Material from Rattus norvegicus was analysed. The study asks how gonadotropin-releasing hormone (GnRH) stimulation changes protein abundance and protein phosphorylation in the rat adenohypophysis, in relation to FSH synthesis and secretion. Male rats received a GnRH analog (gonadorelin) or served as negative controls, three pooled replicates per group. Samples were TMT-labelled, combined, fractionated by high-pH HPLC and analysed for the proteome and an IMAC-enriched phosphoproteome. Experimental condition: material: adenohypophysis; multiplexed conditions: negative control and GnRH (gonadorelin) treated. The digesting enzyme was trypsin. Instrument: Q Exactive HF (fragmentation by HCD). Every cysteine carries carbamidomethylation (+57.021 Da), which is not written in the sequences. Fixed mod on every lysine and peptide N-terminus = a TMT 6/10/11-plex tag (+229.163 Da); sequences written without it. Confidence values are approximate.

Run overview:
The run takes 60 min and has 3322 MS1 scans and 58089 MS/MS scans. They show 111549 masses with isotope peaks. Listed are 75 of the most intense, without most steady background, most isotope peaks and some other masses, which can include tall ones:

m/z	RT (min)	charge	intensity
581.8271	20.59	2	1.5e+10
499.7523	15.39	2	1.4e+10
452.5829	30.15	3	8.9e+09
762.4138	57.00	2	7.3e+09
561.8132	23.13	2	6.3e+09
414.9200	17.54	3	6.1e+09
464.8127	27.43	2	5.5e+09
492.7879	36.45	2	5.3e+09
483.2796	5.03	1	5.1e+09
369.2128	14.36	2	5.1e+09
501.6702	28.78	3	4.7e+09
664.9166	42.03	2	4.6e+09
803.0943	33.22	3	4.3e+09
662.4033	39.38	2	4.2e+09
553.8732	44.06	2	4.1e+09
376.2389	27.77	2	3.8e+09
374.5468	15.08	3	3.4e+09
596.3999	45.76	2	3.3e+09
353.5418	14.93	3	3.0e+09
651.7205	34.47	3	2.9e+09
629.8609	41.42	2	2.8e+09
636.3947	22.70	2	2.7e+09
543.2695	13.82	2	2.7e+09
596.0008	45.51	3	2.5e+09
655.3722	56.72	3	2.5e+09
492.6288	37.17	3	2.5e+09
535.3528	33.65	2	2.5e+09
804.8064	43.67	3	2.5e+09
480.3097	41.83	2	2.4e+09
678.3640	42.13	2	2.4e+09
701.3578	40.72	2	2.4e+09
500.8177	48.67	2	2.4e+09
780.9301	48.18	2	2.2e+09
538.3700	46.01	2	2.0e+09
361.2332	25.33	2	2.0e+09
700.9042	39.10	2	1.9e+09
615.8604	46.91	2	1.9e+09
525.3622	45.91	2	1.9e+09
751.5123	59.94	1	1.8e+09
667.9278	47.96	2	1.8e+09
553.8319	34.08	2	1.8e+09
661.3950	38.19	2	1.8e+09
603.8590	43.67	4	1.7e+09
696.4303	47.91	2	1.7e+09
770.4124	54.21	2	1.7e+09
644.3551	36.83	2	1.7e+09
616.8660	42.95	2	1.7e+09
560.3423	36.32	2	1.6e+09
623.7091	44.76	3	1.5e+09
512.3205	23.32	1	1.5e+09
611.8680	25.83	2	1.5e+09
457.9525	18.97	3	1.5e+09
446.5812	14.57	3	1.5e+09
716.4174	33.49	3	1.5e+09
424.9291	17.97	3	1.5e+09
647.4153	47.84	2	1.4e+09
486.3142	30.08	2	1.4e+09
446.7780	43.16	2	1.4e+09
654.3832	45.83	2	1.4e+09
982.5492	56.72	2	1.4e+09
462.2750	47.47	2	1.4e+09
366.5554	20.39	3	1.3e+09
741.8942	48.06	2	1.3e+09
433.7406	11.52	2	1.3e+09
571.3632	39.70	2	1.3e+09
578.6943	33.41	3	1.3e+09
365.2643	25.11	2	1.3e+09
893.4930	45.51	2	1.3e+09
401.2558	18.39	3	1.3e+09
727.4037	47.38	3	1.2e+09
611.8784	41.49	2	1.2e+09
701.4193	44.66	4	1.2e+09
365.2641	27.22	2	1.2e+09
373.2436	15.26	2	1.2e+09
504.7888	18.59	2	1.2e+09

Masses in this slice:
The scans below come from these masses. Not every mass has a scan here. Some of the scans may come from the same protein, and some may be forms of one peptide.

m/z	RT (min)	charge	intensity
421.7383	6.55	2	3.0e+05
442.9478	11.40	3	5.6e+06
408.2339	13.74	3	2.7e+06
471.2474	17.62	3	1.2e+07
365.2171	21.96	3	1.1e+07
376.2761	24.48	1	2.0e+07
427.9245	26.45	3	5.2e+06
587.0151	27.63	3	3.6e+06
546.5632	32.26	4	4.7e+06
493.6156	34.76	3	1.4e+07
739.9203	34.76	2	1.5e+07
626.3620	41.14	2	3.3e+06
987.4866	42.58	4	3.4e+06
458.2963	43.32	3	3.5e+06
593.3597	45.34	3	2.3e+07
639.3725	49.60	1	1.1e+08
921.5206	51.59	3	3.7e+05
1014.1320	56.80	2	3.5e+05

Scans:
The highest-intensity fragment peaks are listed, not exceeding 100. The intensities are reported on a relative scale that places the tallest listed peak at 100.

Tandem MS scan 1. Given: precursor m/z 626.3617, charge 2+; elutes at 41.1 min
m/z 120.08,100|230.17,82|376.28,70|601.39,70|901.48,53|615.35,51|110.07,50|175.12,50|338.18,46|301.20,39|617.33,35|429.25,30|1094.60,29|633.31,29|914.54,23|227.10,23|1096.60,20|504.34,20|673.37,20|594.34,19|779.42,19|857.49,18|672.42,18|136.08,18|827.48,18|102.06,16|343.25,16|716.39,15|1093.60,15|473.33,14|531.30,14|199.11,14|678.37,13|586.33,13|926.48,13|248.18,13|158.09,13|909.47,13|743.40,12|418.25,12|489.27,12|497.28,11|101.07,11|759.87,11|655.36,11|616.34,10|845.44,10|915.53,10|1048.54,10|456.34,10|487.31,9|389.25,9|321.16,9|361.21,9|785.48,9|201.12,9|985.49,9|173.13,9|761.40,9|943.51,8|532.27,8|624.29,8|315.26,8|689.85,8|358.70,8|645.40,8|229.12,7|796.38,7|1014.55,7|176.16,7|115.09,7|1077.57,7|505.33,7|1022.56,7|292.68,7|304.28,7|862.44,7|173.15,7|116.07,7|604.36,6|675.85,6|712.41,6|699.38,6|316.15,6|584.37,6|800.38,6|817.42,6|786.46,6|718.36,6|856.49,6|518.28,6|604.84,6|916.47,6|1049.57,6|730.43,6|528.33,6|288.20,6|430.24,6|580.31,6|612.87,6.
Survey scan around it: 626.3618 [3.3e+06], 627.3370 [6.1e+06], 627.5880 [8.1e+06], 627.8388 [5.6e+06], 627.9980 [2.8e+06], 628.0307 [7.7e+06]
Fragment matches: 230.17 -> whole tag, 175.12 -> y1, 338.18 -> y2, 914.54 -> b6, 672.42 -> b4, 136.08 -> immonium Y, 102.06 -> immonium E, 343.25 -> b1, 158.09 -> y1-NH3, 909.47 -> y7, 456.34 -> b2, 321.16 -> y2-NH3, 785.48 -> b5, 315.26 -> a1, 796.38 -> y6, 580.31 -> y4
Candidate peptides: {"LISEIEYR": "high, 99%"}
Protein: Palladin, cytoskeletal associated protein (Palld, A0A8I6ADX4)

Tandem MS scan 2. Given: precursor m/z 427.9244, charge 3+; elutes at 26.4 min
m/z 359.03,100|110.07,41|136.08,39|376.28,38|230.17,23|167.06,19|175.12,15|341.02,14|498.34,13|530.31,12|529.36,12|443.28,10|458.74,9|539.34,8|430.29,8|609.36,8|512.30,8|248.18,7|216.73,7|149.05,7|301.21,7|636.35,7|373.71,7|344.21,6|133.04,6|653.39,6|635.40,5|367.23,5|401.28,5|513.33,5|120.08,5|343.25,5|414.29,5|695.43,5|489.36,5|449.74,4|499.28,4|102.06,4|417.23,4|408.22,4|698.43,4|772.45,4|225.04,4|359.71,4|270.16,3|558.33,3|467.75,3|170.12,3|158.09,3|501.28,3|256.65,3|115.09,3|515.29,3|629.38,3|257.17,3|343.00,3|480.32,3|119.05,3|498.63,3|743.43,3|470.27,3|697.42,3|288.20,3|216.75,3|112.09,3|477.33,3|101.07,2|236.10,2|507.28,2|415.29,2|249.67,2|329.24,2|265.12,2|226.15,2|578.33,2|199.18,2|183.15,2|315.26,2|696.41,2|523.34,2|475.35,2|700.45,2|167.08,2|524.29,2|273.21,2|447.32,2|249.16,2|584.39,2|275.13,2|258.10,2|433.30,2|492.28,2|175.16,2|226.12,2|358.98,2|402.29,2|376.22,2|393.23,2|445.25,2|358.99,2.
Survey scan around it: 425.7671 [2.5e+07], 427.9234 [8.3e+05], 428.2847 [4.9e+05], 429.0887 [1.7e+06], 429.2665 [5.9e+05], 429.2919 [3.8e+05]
Fragment matches: 136.08 -> immonium Y, 376.28 -> y1, 230.17 -> whole tag, 530.31 -> b3, 443.28 -> b2, 539.34 -> y2, 512.30 -> b3-H2O, 636.35 -> y3-NH3, 344.21 -> b1, 653.39 -> y3, 629.38 -> b4, 743.43 -> b5, 415.29 -> a2
Candidate peptides: {"NVSVNYK": "high, 98%"}
Protein: Sulfide:quinone oxidoreductase, mitochondrial (Sqor, A0A9K3Y7D1)

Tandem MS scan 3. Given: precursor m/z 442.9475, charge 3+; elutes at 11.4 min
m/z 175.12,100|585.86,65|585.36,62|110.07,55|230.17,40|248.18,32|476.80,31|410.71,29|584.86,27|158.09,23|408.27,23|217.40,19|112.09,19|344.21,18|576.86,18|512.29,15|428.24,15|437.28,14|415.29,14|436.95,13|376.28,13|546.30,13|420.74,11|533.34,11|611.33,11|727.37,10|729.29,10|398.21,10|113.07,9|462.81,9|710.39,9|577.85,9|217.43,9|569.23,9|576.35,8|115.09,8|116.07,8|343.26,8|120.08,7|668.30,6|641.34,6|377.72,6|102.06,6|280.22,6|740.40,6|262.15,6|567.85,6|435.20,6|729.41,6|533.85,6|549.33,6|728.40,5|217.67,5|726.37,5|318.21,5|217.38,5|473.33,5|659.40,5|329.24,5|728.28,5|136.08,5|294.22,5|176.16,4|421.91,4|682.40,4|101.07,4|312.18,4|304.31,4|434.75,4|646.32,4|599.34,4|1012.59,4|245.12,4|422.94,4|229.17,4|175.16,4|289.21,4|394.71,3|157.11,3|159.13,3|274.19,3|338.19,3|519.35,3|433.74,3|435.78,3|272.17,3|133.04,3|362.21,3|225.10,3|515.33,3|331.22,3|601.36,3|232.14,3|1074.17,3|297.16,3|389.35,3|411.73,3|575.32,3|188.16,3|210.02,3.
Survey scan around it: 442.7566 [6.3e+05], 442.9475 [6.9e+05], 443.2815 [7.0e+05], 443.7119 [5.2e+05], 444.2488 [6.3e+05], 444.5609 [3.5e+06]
Fragment matches: 175.12 -> y1, 110.07 -> immonium H, 230.17 -> whole tag, 476.80 -> b4++, 158.09 -> y1-NH3, 408.27 -> b3++, 112.09 -> immonium R-NH3, 576.86 -> b6++, 512.29 -> y4, 436.95 -> precursor-H2O+++, 533.34 -> b5++, 641.34 -> y5, 102.06 -> immonium E, 740.40 -> y6, 262.15 -> y2, 567.85 -> b6-H2O++, 294.22 -> b1++, 245.12 -> y2-NH3, 157.11 -> y1-H2O
Candidate peptides: {"KVEHLSR": "high, 99%"}
Protein: Regulated endocrine-specific protein 18 (Resp18, P47940)

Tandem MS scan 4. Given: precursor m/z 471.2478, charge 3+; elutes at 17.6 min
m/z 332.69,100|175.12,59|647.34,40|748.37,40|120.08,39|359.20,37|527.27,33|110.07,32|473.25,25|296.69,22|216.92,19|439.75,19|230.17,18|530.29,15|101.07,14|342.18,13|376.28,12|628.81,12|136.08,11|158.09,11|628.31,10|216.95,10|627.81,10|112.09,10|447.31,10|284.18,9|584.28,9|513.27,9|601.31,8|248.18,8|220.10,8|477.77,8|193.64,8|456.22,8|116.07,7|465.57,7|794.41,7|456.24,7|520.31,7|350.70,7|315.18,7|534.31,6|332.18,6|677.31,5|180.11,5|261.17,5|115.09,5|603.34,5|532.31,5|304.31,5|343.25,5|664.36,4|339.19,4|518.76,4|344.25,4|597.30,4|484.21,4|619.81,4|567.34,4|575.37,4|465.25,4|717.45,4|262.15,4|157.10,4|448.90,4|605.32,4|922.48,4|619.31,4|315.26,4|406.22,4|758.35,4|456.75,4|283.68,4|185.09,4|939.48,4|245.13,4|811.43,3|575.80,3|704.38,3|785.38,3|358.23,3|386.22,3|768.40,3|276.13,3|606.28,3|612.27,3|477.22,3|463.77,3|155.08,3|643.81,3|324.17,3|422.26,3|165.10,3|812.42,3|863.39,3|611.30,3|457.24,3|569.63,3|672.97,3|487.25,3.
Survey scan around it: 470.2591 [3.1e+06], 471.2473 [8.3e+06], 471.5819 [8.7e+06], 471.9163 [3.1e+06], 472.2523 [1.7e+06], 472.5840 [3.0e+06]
Fragment matches: 332.69 -> b3++, 175.12 -> y1, 647.34 -> b3-NH3, 748.37 -> y6, 120.08 -> immonium F, 359.20 -> y3, 527.27 -> b6++, 473.25 -> y4, 230.17 -> whole tag, 101.07 -> immonium Q, 342.18 -> y3-NH3, 136.08 -> immonium Y, 158.09 -> y1-NH3, 112.09 -> immonium R-NH3, 584.28 -> y5-NH3, 601.31 -> y5, 193.64 -> b1++, 456.22 -> y4-NH3, 465.57 -> precursor-NH3+++, 794.41 -> b4-NH3, 180.11 -> y3++, 532.31 -> b2-NH3, 664.36 -> b3, 518.76 -> b6-NH3++, 465.25 -> precursor-H2O+++, 262.15 -> y2, 157.10 -> int PS-CO, 619.31 -> b8++, 406.22 -> b4++, 185.09 -> int PS, 939.48 -> b5, 245.13 -> y2-NH3, 811.43 -> b4, 575.80 -> b7++, 276.13 -> int FQ, 324.17 -> b3-NH3++, 863.39 -> y7
Candidate peptides: {"RYDFQNPSR": "high, 99%"}
Protein: SWI/SNF related, matrix associated, actin dependent regulator of chromatin, subfamily c, member 2 (Smarcc2, D4A510)

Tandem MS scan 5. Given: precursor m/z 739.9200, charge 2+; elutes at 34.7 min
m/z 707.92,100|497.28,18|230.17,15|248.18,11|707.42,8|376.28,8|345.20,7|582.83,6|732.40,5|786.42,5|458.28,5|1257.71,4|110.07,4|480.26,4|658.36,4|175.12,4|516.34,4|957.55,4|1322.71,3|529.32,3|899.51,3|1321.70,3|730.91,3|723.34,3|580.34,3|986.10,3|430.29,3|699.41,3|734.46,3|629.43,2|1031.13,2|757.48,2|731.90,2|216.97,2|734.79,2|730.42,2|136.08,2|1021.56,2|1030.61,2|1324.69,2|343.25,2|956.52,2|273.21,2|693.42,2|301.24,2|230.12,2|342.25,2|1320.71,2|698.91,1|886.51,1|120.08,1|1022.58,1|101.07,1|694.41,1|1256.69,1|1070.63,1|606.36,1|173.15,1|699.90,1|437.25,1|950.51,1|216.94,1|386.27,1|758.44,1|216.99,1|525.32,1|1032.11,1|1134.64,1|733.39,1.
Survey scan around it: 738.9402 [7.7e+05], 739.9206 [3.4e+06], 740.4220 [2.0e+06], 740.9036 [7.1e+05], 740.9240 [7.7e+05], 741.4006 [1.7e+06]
Fragment matches: 707.92 -> precursor-CH4SO++, 230.17 -> whole tag, 376.28 -> y1, 345.20 -> b1, 786.42 -> b5, 458.28 -> b2, 658.36 -> b4, 516.34 -> y3-CH4SO, 529.32 -> b3, 899.51 -> b6, 730.91 -> precursor-H2O++, 580.34 -> y3, 430.29 -> a2, 757.48 -> y5-CH4SO, 1021.56 -> y7, 956.52 -> b7, 693.42 -> y4, 101.07 -> immonium Q, 950.51 -> y6, 1134.64 -> y8
Candidate peptides: {"DIAEQLGM(+15.99)K": "high, 99%"}
Protein: NADH dehydrogenase [ubiquinone] 1 alpha subcomplex subunit 10, mitochondrial (Ndufa10, Q561S0)

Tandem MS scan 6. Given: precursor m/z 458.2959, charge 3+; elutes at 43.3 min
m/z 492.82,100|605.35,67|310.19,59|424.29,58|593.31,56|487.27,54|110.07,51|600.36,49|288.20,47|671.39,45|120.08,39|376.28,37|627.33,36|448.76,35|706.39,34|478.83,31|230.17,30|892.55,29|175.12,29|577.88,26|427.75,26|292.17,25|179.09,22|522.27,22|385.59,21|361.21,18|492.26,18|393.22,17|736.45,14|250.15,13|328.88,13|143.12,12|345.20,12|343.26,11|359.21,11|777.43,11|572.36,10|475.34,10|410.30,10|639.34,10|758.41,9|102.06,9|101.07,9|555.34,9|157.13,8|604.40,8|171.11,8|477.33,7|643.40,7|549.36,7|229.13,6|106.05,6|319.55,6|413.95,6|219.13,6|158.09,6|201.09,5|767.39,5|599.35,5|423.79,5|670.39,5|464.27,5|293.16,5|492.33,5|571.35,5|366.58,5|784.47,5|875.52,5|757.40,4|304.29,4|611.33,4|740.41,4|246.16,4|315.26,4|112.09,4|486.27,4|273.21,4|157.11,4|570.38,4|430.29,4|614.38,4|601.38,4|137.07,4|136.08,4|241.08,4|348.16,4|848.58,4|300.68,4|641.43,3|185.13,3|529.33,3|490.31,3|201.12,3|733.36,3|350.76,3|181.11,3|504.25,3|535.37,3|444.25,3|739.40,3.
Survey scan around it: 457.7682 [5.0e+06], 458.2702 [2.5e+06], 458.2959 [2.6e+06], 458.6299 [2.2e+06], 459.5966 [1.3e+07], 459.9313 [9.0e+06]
Fragment matches: 492.82 -> b4++, 424.29 -> b3++, 110.07 -> immonium H, 120.08 -> immonium F, 230.17 -> whole tag, 577.88 -> b6++, 549.36 -> b5++, 106.05 -> y1, 219.13 -> y2, 201.12 -> y2-H2O, 350.76 -> b2++
Candidate peptides: {"KLFHLGLS": "fairly high, 95%"}
Protein: Sulfide:quinone oxidoreductase, mitochondrial (Sqor, A0A9K3Y7D1)

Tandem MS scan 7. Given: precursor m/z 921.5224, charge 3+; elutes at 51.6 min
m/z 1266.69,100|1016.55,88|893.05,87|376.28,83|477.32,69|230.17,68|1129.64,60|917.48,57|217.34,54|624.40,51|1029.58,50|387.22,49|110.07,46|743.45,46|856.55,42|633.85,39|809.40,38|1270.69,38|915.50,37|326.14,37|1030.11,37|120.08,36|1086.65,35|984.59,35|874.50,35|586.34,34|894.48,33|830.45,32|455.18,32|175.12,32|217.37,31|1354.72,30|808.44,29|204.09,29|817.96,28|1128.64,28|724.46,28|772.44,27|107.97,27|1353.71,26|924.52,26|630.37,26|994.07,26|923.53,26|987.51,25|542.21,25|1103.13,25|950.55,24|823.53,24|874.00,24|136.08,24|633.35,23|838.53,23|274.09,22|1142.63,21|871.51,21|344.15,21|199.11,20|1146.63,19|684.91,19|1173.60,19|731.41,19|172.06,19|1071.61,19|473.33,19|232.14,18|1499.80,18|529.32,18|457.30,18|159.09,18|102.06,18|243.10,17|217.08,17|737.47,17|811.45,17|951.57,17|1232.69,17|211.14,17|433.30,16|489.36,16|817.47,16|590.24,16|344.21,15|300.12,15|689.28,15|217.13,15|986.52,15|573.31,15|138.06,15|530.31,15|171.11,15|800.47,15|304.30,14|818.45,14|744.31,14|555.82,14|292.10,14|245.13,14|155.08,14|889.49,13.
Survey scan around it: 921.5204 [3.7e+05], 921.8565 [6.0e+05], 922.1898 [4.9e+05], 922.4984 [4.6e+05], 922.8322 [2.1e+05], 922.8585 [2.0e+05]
Fragment matches: 1266.69 -> y12, 1016.55 -> y10, 230.17 -> whole tag, 1129.64 -> y11, 917.48 -> y9, 110.07 -> immonium H, 743.45 -> b5, 856.55 -> b6, 633.85 -> y12++, 915.50 -> precursor-H2O+++, 984.59 -> b7, 874.50 -> b15++ 13C, 830.45 -> y8, 175.12 -> y1, 1354.72 -> y13 13C, 808.44 -> b14-H2O++, 817.96 -> y16++, 1128.64 -> b9, 1353.71 -> y13, 630.37 -> b4, 923.53 -> b16++, 874.00 -> b15++, 838.53 -> b6-H2O, 1071.61 -> b8, 232.14 -> y2, 529.32 -> b3, 817.47 -> b14++, 530.31 -> y5
Candidate peptides: {"ALDTLIQSGPALSHLVSQTAAQVGR": "high, 99%"}
Protein: Nuclear receptor coactivator 5 (Ncoa5, A0A8I6AHM9)

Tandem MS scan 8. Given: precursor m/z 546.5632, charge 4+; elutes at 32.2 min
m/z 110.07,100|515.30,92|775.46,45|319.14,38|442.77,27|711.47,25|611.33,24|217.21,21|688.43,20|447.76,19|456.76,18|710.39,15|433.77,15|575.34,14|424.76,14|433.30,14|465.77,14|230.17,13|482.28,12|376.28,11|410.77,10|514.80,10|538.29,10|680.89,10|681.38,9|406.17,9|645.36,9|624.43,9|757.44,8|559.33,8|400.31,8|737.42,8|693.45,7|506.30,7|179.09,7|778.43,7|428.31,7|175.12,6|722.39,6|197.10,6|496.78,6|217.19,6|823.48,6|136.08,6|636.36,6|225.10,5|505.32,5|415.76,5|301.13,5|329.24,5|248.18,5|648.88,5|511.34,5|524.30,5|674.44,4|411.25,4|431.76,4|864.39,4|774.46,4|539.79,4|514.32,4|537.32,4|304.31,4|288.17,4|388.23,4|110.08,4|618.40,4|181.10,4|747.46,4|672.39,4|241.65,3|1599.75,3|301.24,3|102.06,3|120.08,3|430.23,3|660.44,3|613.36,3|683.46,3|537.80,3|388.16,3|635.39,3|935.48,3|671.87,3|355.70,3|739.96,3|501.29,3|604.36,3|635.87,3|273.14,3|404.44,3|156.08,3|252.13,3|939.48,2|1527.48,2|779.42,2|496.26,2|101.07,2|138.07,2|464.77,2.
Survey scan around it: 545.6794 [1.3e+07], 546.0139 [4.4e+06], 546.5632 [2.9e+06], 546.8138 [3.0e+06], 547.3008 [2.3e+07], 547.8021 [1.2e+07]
Fragment matches: 110.07 -> immonium H, 611.33 -> y5, 447.76 -> y8++, 710.39 -> y6, 230.17 -> whole tag, 482.28 -> y4, 538.29 -> y10-NH3++, 680.89 -> b8++, 645.36 -> b7++, 737.42 -> b9++, 175.12 -> y1, 496.78 -> b4++, 823.48 -> y7, 636.36 -> b7-H2O++, 411.25 -> y3, 537.32 -> b5-H2O++, 241.65 -> y4++, 102.06 -> immonium E, 537.80 -> b5-NH3++, 671.87 -> b8-H2O++, 355.70 -> y6++
Candidate peptides: {"M(+15.99)KEEVPTALVEAHVR": "high, 99%"}
Protein: SWI/SNF related, matrix associated, actin dependent regulator of chromatin, subfamily c, member 2 (Smarcc2, D4A510)

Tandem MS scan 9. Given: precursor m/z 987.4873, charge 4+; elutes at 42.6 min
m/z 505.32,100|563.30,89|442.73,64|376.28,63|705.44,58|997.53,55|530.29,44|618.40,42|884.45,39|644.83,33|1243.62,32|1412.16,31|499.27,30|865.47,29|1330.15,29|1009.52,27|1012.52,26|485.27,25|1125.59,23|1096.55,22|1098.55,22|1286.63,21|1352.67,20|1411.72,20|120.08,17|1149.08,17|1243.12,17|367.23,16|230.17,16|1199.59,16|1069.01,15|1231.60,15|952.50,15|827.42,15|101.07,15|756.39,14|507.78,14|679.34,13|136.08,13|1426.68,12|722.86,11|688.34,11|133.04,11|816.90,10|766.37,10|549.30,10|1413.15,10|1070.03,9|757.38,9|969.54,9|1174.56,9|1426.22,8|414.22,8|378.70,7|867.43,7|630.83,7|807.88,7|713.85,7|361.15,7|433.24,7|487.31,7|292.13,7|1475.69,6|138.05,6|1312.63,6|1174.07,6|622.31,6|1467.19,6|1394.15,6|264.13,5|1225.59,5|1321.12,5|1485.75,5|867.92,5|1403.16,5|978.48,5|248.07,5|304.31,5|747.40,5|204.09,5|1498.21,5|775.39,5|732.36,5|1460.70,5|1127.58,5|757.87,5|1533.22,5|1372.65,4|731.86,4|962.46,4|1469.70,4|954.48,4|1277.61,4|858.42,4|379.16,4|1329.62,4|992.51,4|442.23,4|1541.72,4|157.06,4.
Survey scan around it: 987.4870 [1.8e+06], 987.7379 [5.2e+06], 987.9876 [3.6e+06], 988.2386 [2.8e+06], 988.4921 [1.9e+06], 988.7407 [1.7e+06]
Fragment matches: 505.32 -> y2, 563.30 -> b8++, 442.73 -> b6++, 376.28 -> y1, 705.44 -> y4, 997.53 -> b7, 530.29 -> b2, 618.40 -> y3, 884.45 -> b6, 644.83 -> b9++, 1243.62 -> y9, 499.27 -> b7++, 865.47 -> y5, 1330.15 -> y23++, 1009.52 -> y7, 1012.52 -> y16++, 1125.59 -> b8, 1096.55 -> y8, 1098.55 -> y18++, 1286.63 -> y22++, 1352.67 -> b23++, 120.08 -> immonium F, 1149.08 -> y19++, 1243.12 -> y21++, 367.23 -> b1, 230.17 -> whole tag, 1199.59 -> y20++, 1069.01 -> b18++, 1231.60 -> b21++, 952.50 -> y6, 827.42 -> b5, 101.07 -> immonium Q, 756.39 -> b4, 679.34 -> b10-H2O++, 136.08 -> immonium Y, 722.86 -> b11-H2O++, 688.34 -> b10++, 133.04 -> immonium C(cam), 816.90 -> b13-H2O++, 766.37 -> y19+++, 1070.03 -> y17++, 969.54 -> a7, 414.22 -> b5++, 378.70 -> b4++, 867.43 -> b14-H2O++, 361.15 -> int CSL, 433.24 -> y5++, 487.31 -> y2-H2O, 292.13 -> int QY, 1475.69 -> y25++, 1174.07 -> b20++, 622.31 -> y9++, 1467.19 -> y25-NH3++, 264.13 -> int QY-CO, 1225.59 -> y9-H2O, 1321.12 -> y23-H2O++, 1485.75 -> y11, 867.92 -> b14-NH3++, 1403.16 -> y24-NH3++, 248.07 -> int SC, 1498.21 -> b26++, 775.39 -> b12++, 732.36 -> b11++ 13C, 1460.70 -> b25-H2O++, 1533.22 -> b27-NH3++, 1372.65 -> y10, 731.86 -> b11++, 962.46 -> b16++, 1469.70 -> b25++, 1277.61 -> y22-H2O++, 379.16 -> int QYS, 992.51 -> y7-NH3, 1541.72 -> b27++
Candidate peptides: {"HYPEAGIQYSSSTTGDGRPLDIEFSGSCSLEK": "high, 99%"}
Protein: NADH dehydrogenase [ubiquinone] 1 alpha subcomplex subunit 10, mitochondrial (Ndufa10, Q561S0)

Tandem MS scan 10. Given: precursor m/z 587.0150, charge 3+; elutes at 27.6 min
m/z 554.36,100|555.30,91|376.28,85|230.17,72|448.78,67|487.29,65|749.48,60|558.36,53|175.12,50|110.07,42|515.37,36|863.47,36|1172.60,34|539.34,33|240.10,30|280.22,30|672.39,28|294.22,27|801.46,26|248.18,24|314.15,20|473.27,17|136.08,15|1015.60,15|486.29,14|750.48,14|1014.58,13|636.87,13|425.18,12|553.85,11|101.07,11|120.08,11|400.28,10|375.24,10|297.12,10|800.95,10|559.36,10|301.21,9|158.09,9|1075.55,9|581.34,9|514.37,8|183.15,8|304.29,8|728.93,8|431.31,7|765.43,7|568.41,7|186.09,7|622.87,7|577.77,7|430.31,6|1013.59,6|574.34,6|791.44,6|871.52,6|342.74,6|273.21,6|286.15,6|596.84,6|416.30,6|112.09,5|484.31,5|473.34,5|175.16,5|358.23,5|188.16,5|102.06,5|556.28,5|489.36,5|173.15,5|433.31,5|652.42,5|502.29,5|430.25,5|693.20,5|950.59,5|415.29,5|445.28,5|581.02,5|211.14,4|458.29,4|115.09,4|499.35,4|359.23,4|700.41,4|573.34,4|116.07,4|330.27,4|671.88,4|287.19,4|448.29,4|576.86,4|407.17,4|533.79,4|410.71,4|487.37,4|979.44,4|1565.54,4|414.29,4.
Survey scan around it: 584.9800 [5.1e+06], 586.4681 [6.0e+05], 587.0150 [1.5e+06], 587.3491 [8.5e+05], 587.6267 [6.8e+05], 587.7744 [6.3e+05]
Fragment matches: 230.17 -> whole tag, 448.78 -> b4++, 487.29 -> y4, 175.12 -> y1, 863.47 -> y7, 1172.60 -> y10, 672.39 -> b8++, 294.22 -> b1++, 136.08 -> immonium Y, 636.87 -> b7++, 101.07 -> immonium Q, 158.09 -> y1-NH3, 1075.55 -> y9, 581.34 -> precursor-NH3+++, 728.93 -> b9++, 342.74 -> b2++, 286.15 -> y2-NH3, 112.09 -> immonium R-NH3, 700.41 -> y6
Candidate peptides: {"KPPDYNVALQR": "high, 99%"}
Protein: Rap guanine nucleotide exchange factor 2 (Rapgef2, F1M386)

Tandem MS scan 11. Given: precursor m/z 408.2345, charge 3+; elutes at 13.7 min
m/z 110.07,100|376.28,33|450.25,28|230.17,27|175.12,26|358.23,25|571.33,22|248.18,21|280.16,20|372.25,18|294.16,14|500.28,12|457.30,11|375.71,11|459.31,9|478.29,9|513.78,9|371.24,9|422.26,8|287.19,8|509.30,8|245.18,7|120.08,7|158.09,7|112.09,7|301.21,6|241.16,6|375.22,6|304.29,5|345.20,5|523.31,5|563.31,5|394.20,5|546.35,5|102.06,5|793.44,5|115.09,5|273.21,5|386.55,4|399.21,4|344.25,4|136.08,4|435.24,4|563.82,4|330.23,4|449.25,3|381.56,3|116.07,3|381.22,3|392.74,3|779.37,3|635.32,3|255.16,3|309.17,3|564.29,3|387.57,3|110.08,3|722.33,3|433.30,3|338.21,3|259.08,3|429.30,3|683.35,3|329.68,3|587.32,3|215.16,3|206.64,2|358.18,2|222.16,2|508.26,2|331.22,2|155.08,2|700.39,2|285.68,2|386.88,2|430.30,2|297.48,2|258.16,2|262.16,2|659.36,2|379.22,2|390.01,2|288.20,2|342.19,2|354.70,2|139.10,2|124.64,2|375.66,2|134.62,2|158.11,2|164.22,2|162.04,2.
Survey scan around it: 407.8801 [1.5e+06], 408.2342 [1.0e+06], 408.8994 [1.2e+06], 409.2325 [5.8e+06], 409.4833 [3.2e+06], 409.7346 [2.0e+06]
Fragment matches: none
Candidate peptides: none found

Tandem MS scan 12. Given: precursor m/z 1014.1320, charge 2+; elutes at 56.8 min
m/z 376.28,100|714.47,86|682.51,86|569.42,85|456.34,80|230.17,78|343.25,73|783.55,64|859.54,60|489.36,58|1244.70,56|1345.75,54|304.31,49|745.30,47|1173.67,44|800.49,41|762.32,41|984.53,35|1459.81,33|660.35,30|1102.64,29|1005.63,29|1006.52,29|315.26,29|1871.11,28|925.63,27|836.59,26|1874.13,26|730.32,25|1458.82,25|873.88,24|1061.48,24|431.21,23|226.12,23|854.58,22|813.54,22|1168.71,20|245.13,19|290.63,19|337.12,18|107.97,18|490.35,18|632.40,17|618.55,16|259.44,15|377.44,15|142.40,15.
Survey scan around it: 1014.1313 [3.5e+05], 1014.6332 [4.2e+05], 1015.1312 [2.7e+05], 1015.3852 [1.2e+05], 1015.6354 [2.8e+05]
Fragment matches: 376.28 -> y1, 682.51 -> b4, 569.42 -> b3, 456.34 -> b2, 230.17 -> whole tag, 343.25 -> b1, 783.55 -> b5, 859.54 -> y6, 489.36 -> y2, 1244.70 -> y10, 1345.75 -> y11, 1173.67 -> y9, 1102.64 -> y8, 1005.63 -> precursor-NH3++, 315.26 -> a1, 925.63 -> b7, 836.59 -> b6-H2O, 1458.82 -> y12, 854.58 -> b6, 1168.71 -> b9
Candidate peptides: {"ILLLTAAQDAAEVLK": "high, 99%"}
Protein: Torsin-1A-interacting protein 1 (Tor1aip1, Q5PQX1)

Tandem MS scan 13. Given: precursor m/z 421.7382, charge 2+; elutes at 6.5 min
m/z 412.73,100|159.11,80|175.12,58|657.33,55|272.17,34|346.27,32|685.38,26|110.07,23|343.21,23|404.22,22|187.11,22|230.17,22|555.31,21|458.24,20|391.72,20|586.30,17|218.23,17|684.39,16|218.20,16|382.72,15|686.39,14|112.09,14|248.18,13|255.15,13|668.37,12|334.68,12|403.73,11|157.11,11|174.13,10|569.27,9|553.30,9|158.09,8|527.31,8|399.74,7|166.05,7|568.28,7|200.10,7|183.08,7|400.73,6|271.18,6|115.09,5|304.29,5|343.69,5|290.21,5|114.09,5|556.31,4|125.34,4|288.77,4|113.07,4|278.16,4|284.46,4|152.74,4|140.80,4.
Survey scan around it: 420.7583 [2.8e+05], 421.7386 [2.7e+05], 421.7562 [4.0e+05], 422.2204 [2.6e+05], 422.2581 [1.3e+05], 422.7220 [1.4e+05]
Fragment matches: none
Candidate peptides: unidentified

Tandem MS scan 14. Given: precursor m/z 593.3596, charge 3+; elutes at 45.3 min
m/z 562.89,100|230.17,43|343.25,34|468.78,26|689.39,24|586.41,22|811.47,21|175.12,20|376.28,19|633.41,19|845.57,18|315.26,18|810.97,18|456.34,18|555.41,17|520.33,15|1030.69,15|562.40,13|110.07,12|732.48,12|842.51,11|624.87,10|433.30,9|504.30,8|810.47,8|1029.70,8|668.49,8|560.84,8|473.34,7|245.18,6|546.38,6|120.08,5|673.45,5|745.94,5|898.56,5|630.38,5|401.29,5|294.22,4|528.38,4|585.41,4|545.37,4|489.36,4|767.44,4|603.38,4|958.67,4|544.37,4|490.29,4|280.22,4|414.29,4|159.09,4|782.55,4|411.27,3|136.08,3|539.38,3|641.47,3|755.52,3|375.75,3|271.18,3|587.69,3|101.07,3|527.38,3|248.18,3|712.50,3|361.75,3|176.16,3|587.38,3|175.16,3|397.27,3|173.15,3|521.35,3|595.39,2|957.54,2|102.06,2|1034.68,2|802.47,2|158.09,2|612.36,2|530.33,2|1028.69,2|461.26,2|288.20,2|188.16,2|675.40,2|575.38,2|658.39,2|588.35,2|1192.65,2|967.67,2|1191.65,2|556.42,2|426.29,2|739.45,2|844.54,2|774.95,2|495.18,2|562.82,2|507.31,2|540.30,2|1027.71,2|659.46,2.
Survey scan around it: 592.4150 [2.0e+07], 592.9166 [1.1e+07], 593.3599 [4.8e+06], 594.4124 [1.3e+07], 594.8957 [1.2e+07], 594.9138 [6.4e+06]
Fragment matches: 230.17 -> whole tag, 468.78 -> b4++, 689.39 -> b8++, 175.12 -> y1, 732.48 -> b2-H2O, 842.51 -> y7, 624.87 -> b7++, 504.30 -> b5++, 560.84 -> b6++, 745.94 -> b9++, 401.29 -> y3, 294.22 -> b1++, 411.27 -> b3++, 136.08 -> immonium Y, 375.75 -> b2++, 271.18 -> y2-NH3, 587.69 -> precursor-NH3+++, 101.07 -> immonium Q, 957.54 -> y8, 102.06 -> immonium E, 158.09 -> y1-NH3, 530.33 -> y4, 288.20 -> y2, 658.39 -> y5, 1192.65 -> y10 13C, 1191.65 -> y10
Candidate peptides: {"KYADALQEIIR": "high, 99%"}
Protein: Sulfide:quinone oxidoreductase, mitochondrial (Sqor, A0A9K3Y7D1)

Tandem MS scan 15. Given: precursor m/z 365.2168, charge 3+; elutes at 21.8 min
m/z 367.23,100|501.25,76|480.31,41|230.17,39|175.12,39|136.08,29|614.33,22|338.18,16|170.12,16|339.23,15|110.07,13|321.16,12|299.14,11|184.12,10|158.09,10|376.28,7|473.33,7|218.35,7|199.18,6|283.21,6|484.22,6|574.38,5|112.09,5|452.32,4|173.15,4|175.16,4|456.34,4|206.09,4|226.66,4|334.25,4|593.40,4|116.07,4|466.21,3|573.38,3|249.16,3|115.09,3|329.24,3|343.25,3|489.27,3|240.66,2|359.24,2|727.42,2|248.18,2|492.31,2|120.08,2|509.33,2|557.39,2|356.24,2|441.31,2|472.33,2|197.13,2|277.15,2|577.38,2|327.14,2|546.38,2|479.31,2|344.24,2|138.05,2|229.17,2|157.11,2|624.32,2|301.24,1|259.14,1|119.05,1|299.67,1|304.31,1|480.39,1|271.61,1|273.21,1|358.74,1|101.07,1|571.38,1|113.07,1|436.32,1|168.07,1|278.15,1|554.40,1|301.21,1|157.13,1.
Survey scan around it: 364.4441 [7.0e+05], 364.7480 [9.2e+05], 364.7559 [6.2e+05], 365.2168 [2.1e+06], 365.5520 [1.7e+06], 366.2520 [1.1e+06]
Fragment matches: none
Candidate peptides: unknown

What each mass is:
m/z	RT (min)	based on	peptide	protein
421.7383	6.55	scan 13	not assigned	-
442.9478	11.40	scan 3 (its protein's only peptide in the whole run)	KVEHLSR	Resp18 (rests on one peptide)
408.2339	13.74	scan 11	not assigned	-
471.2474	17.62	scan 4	RYDFQNPSR	Smarcc2
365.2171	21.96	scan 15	not assigned	-
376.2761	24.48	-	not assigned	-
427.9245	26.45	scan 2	NVSVNYK	Sqor
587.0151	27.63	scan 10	KPPDYNVALQR	Rapgef2
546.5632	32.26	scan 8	M(+15.99)KEEVPTALVEAHVR	Smarcc2
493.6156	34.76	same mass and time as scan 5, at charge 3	DIAEQLGM(+15.99)K	Ndufa10
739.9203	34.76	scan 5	DIAEQLGM(+15.99)K	Ndufa10
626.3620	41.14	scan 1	LISEIEYR	Palld
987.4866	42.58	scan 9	HYPEAGIQYSSSTTGDGRPLDIEFSGSCSLEK	Ndufa10
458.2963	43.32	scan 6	KLFHLGLS	Sqor
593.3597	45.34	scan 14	KYADALQEIIR	Sqor
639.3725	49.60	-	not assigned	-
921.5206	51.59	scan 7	ALDTLIQSGPALSHLVSQTAAQVGR	Ncoa5
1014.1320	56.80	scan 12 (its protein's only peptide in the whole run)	ILLLTAAQDAAEVLK	Tor1aip1 (rests on one peptide)

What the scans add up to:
- Scans 2, 6 and 14: 3 peptides of Sulfide:quinone oxidoreductase, mitochondrial (Sqor, A0A9K3Y7D1). These scans cover residues 241-251, 254-260 and 443-450 of its 450 residues.
- Scans 4 and 8: 2 peptides of SWI/SNF related, matrix associated, actin dependent regulator of chromatin, subfamily c, member 2 (Smarcc2, D4A510). These scans cover residues 108-116 and 734-748 of its 1247 residues.
- Scans 5 and 9: 2 peptides of NADH dehydrogenase [ubiquinone] 1 alpha subcomplex subunit 10, mitochondrial (Ndufa10, Q561S0). These scans cover residues 76-116 of its 355 residues.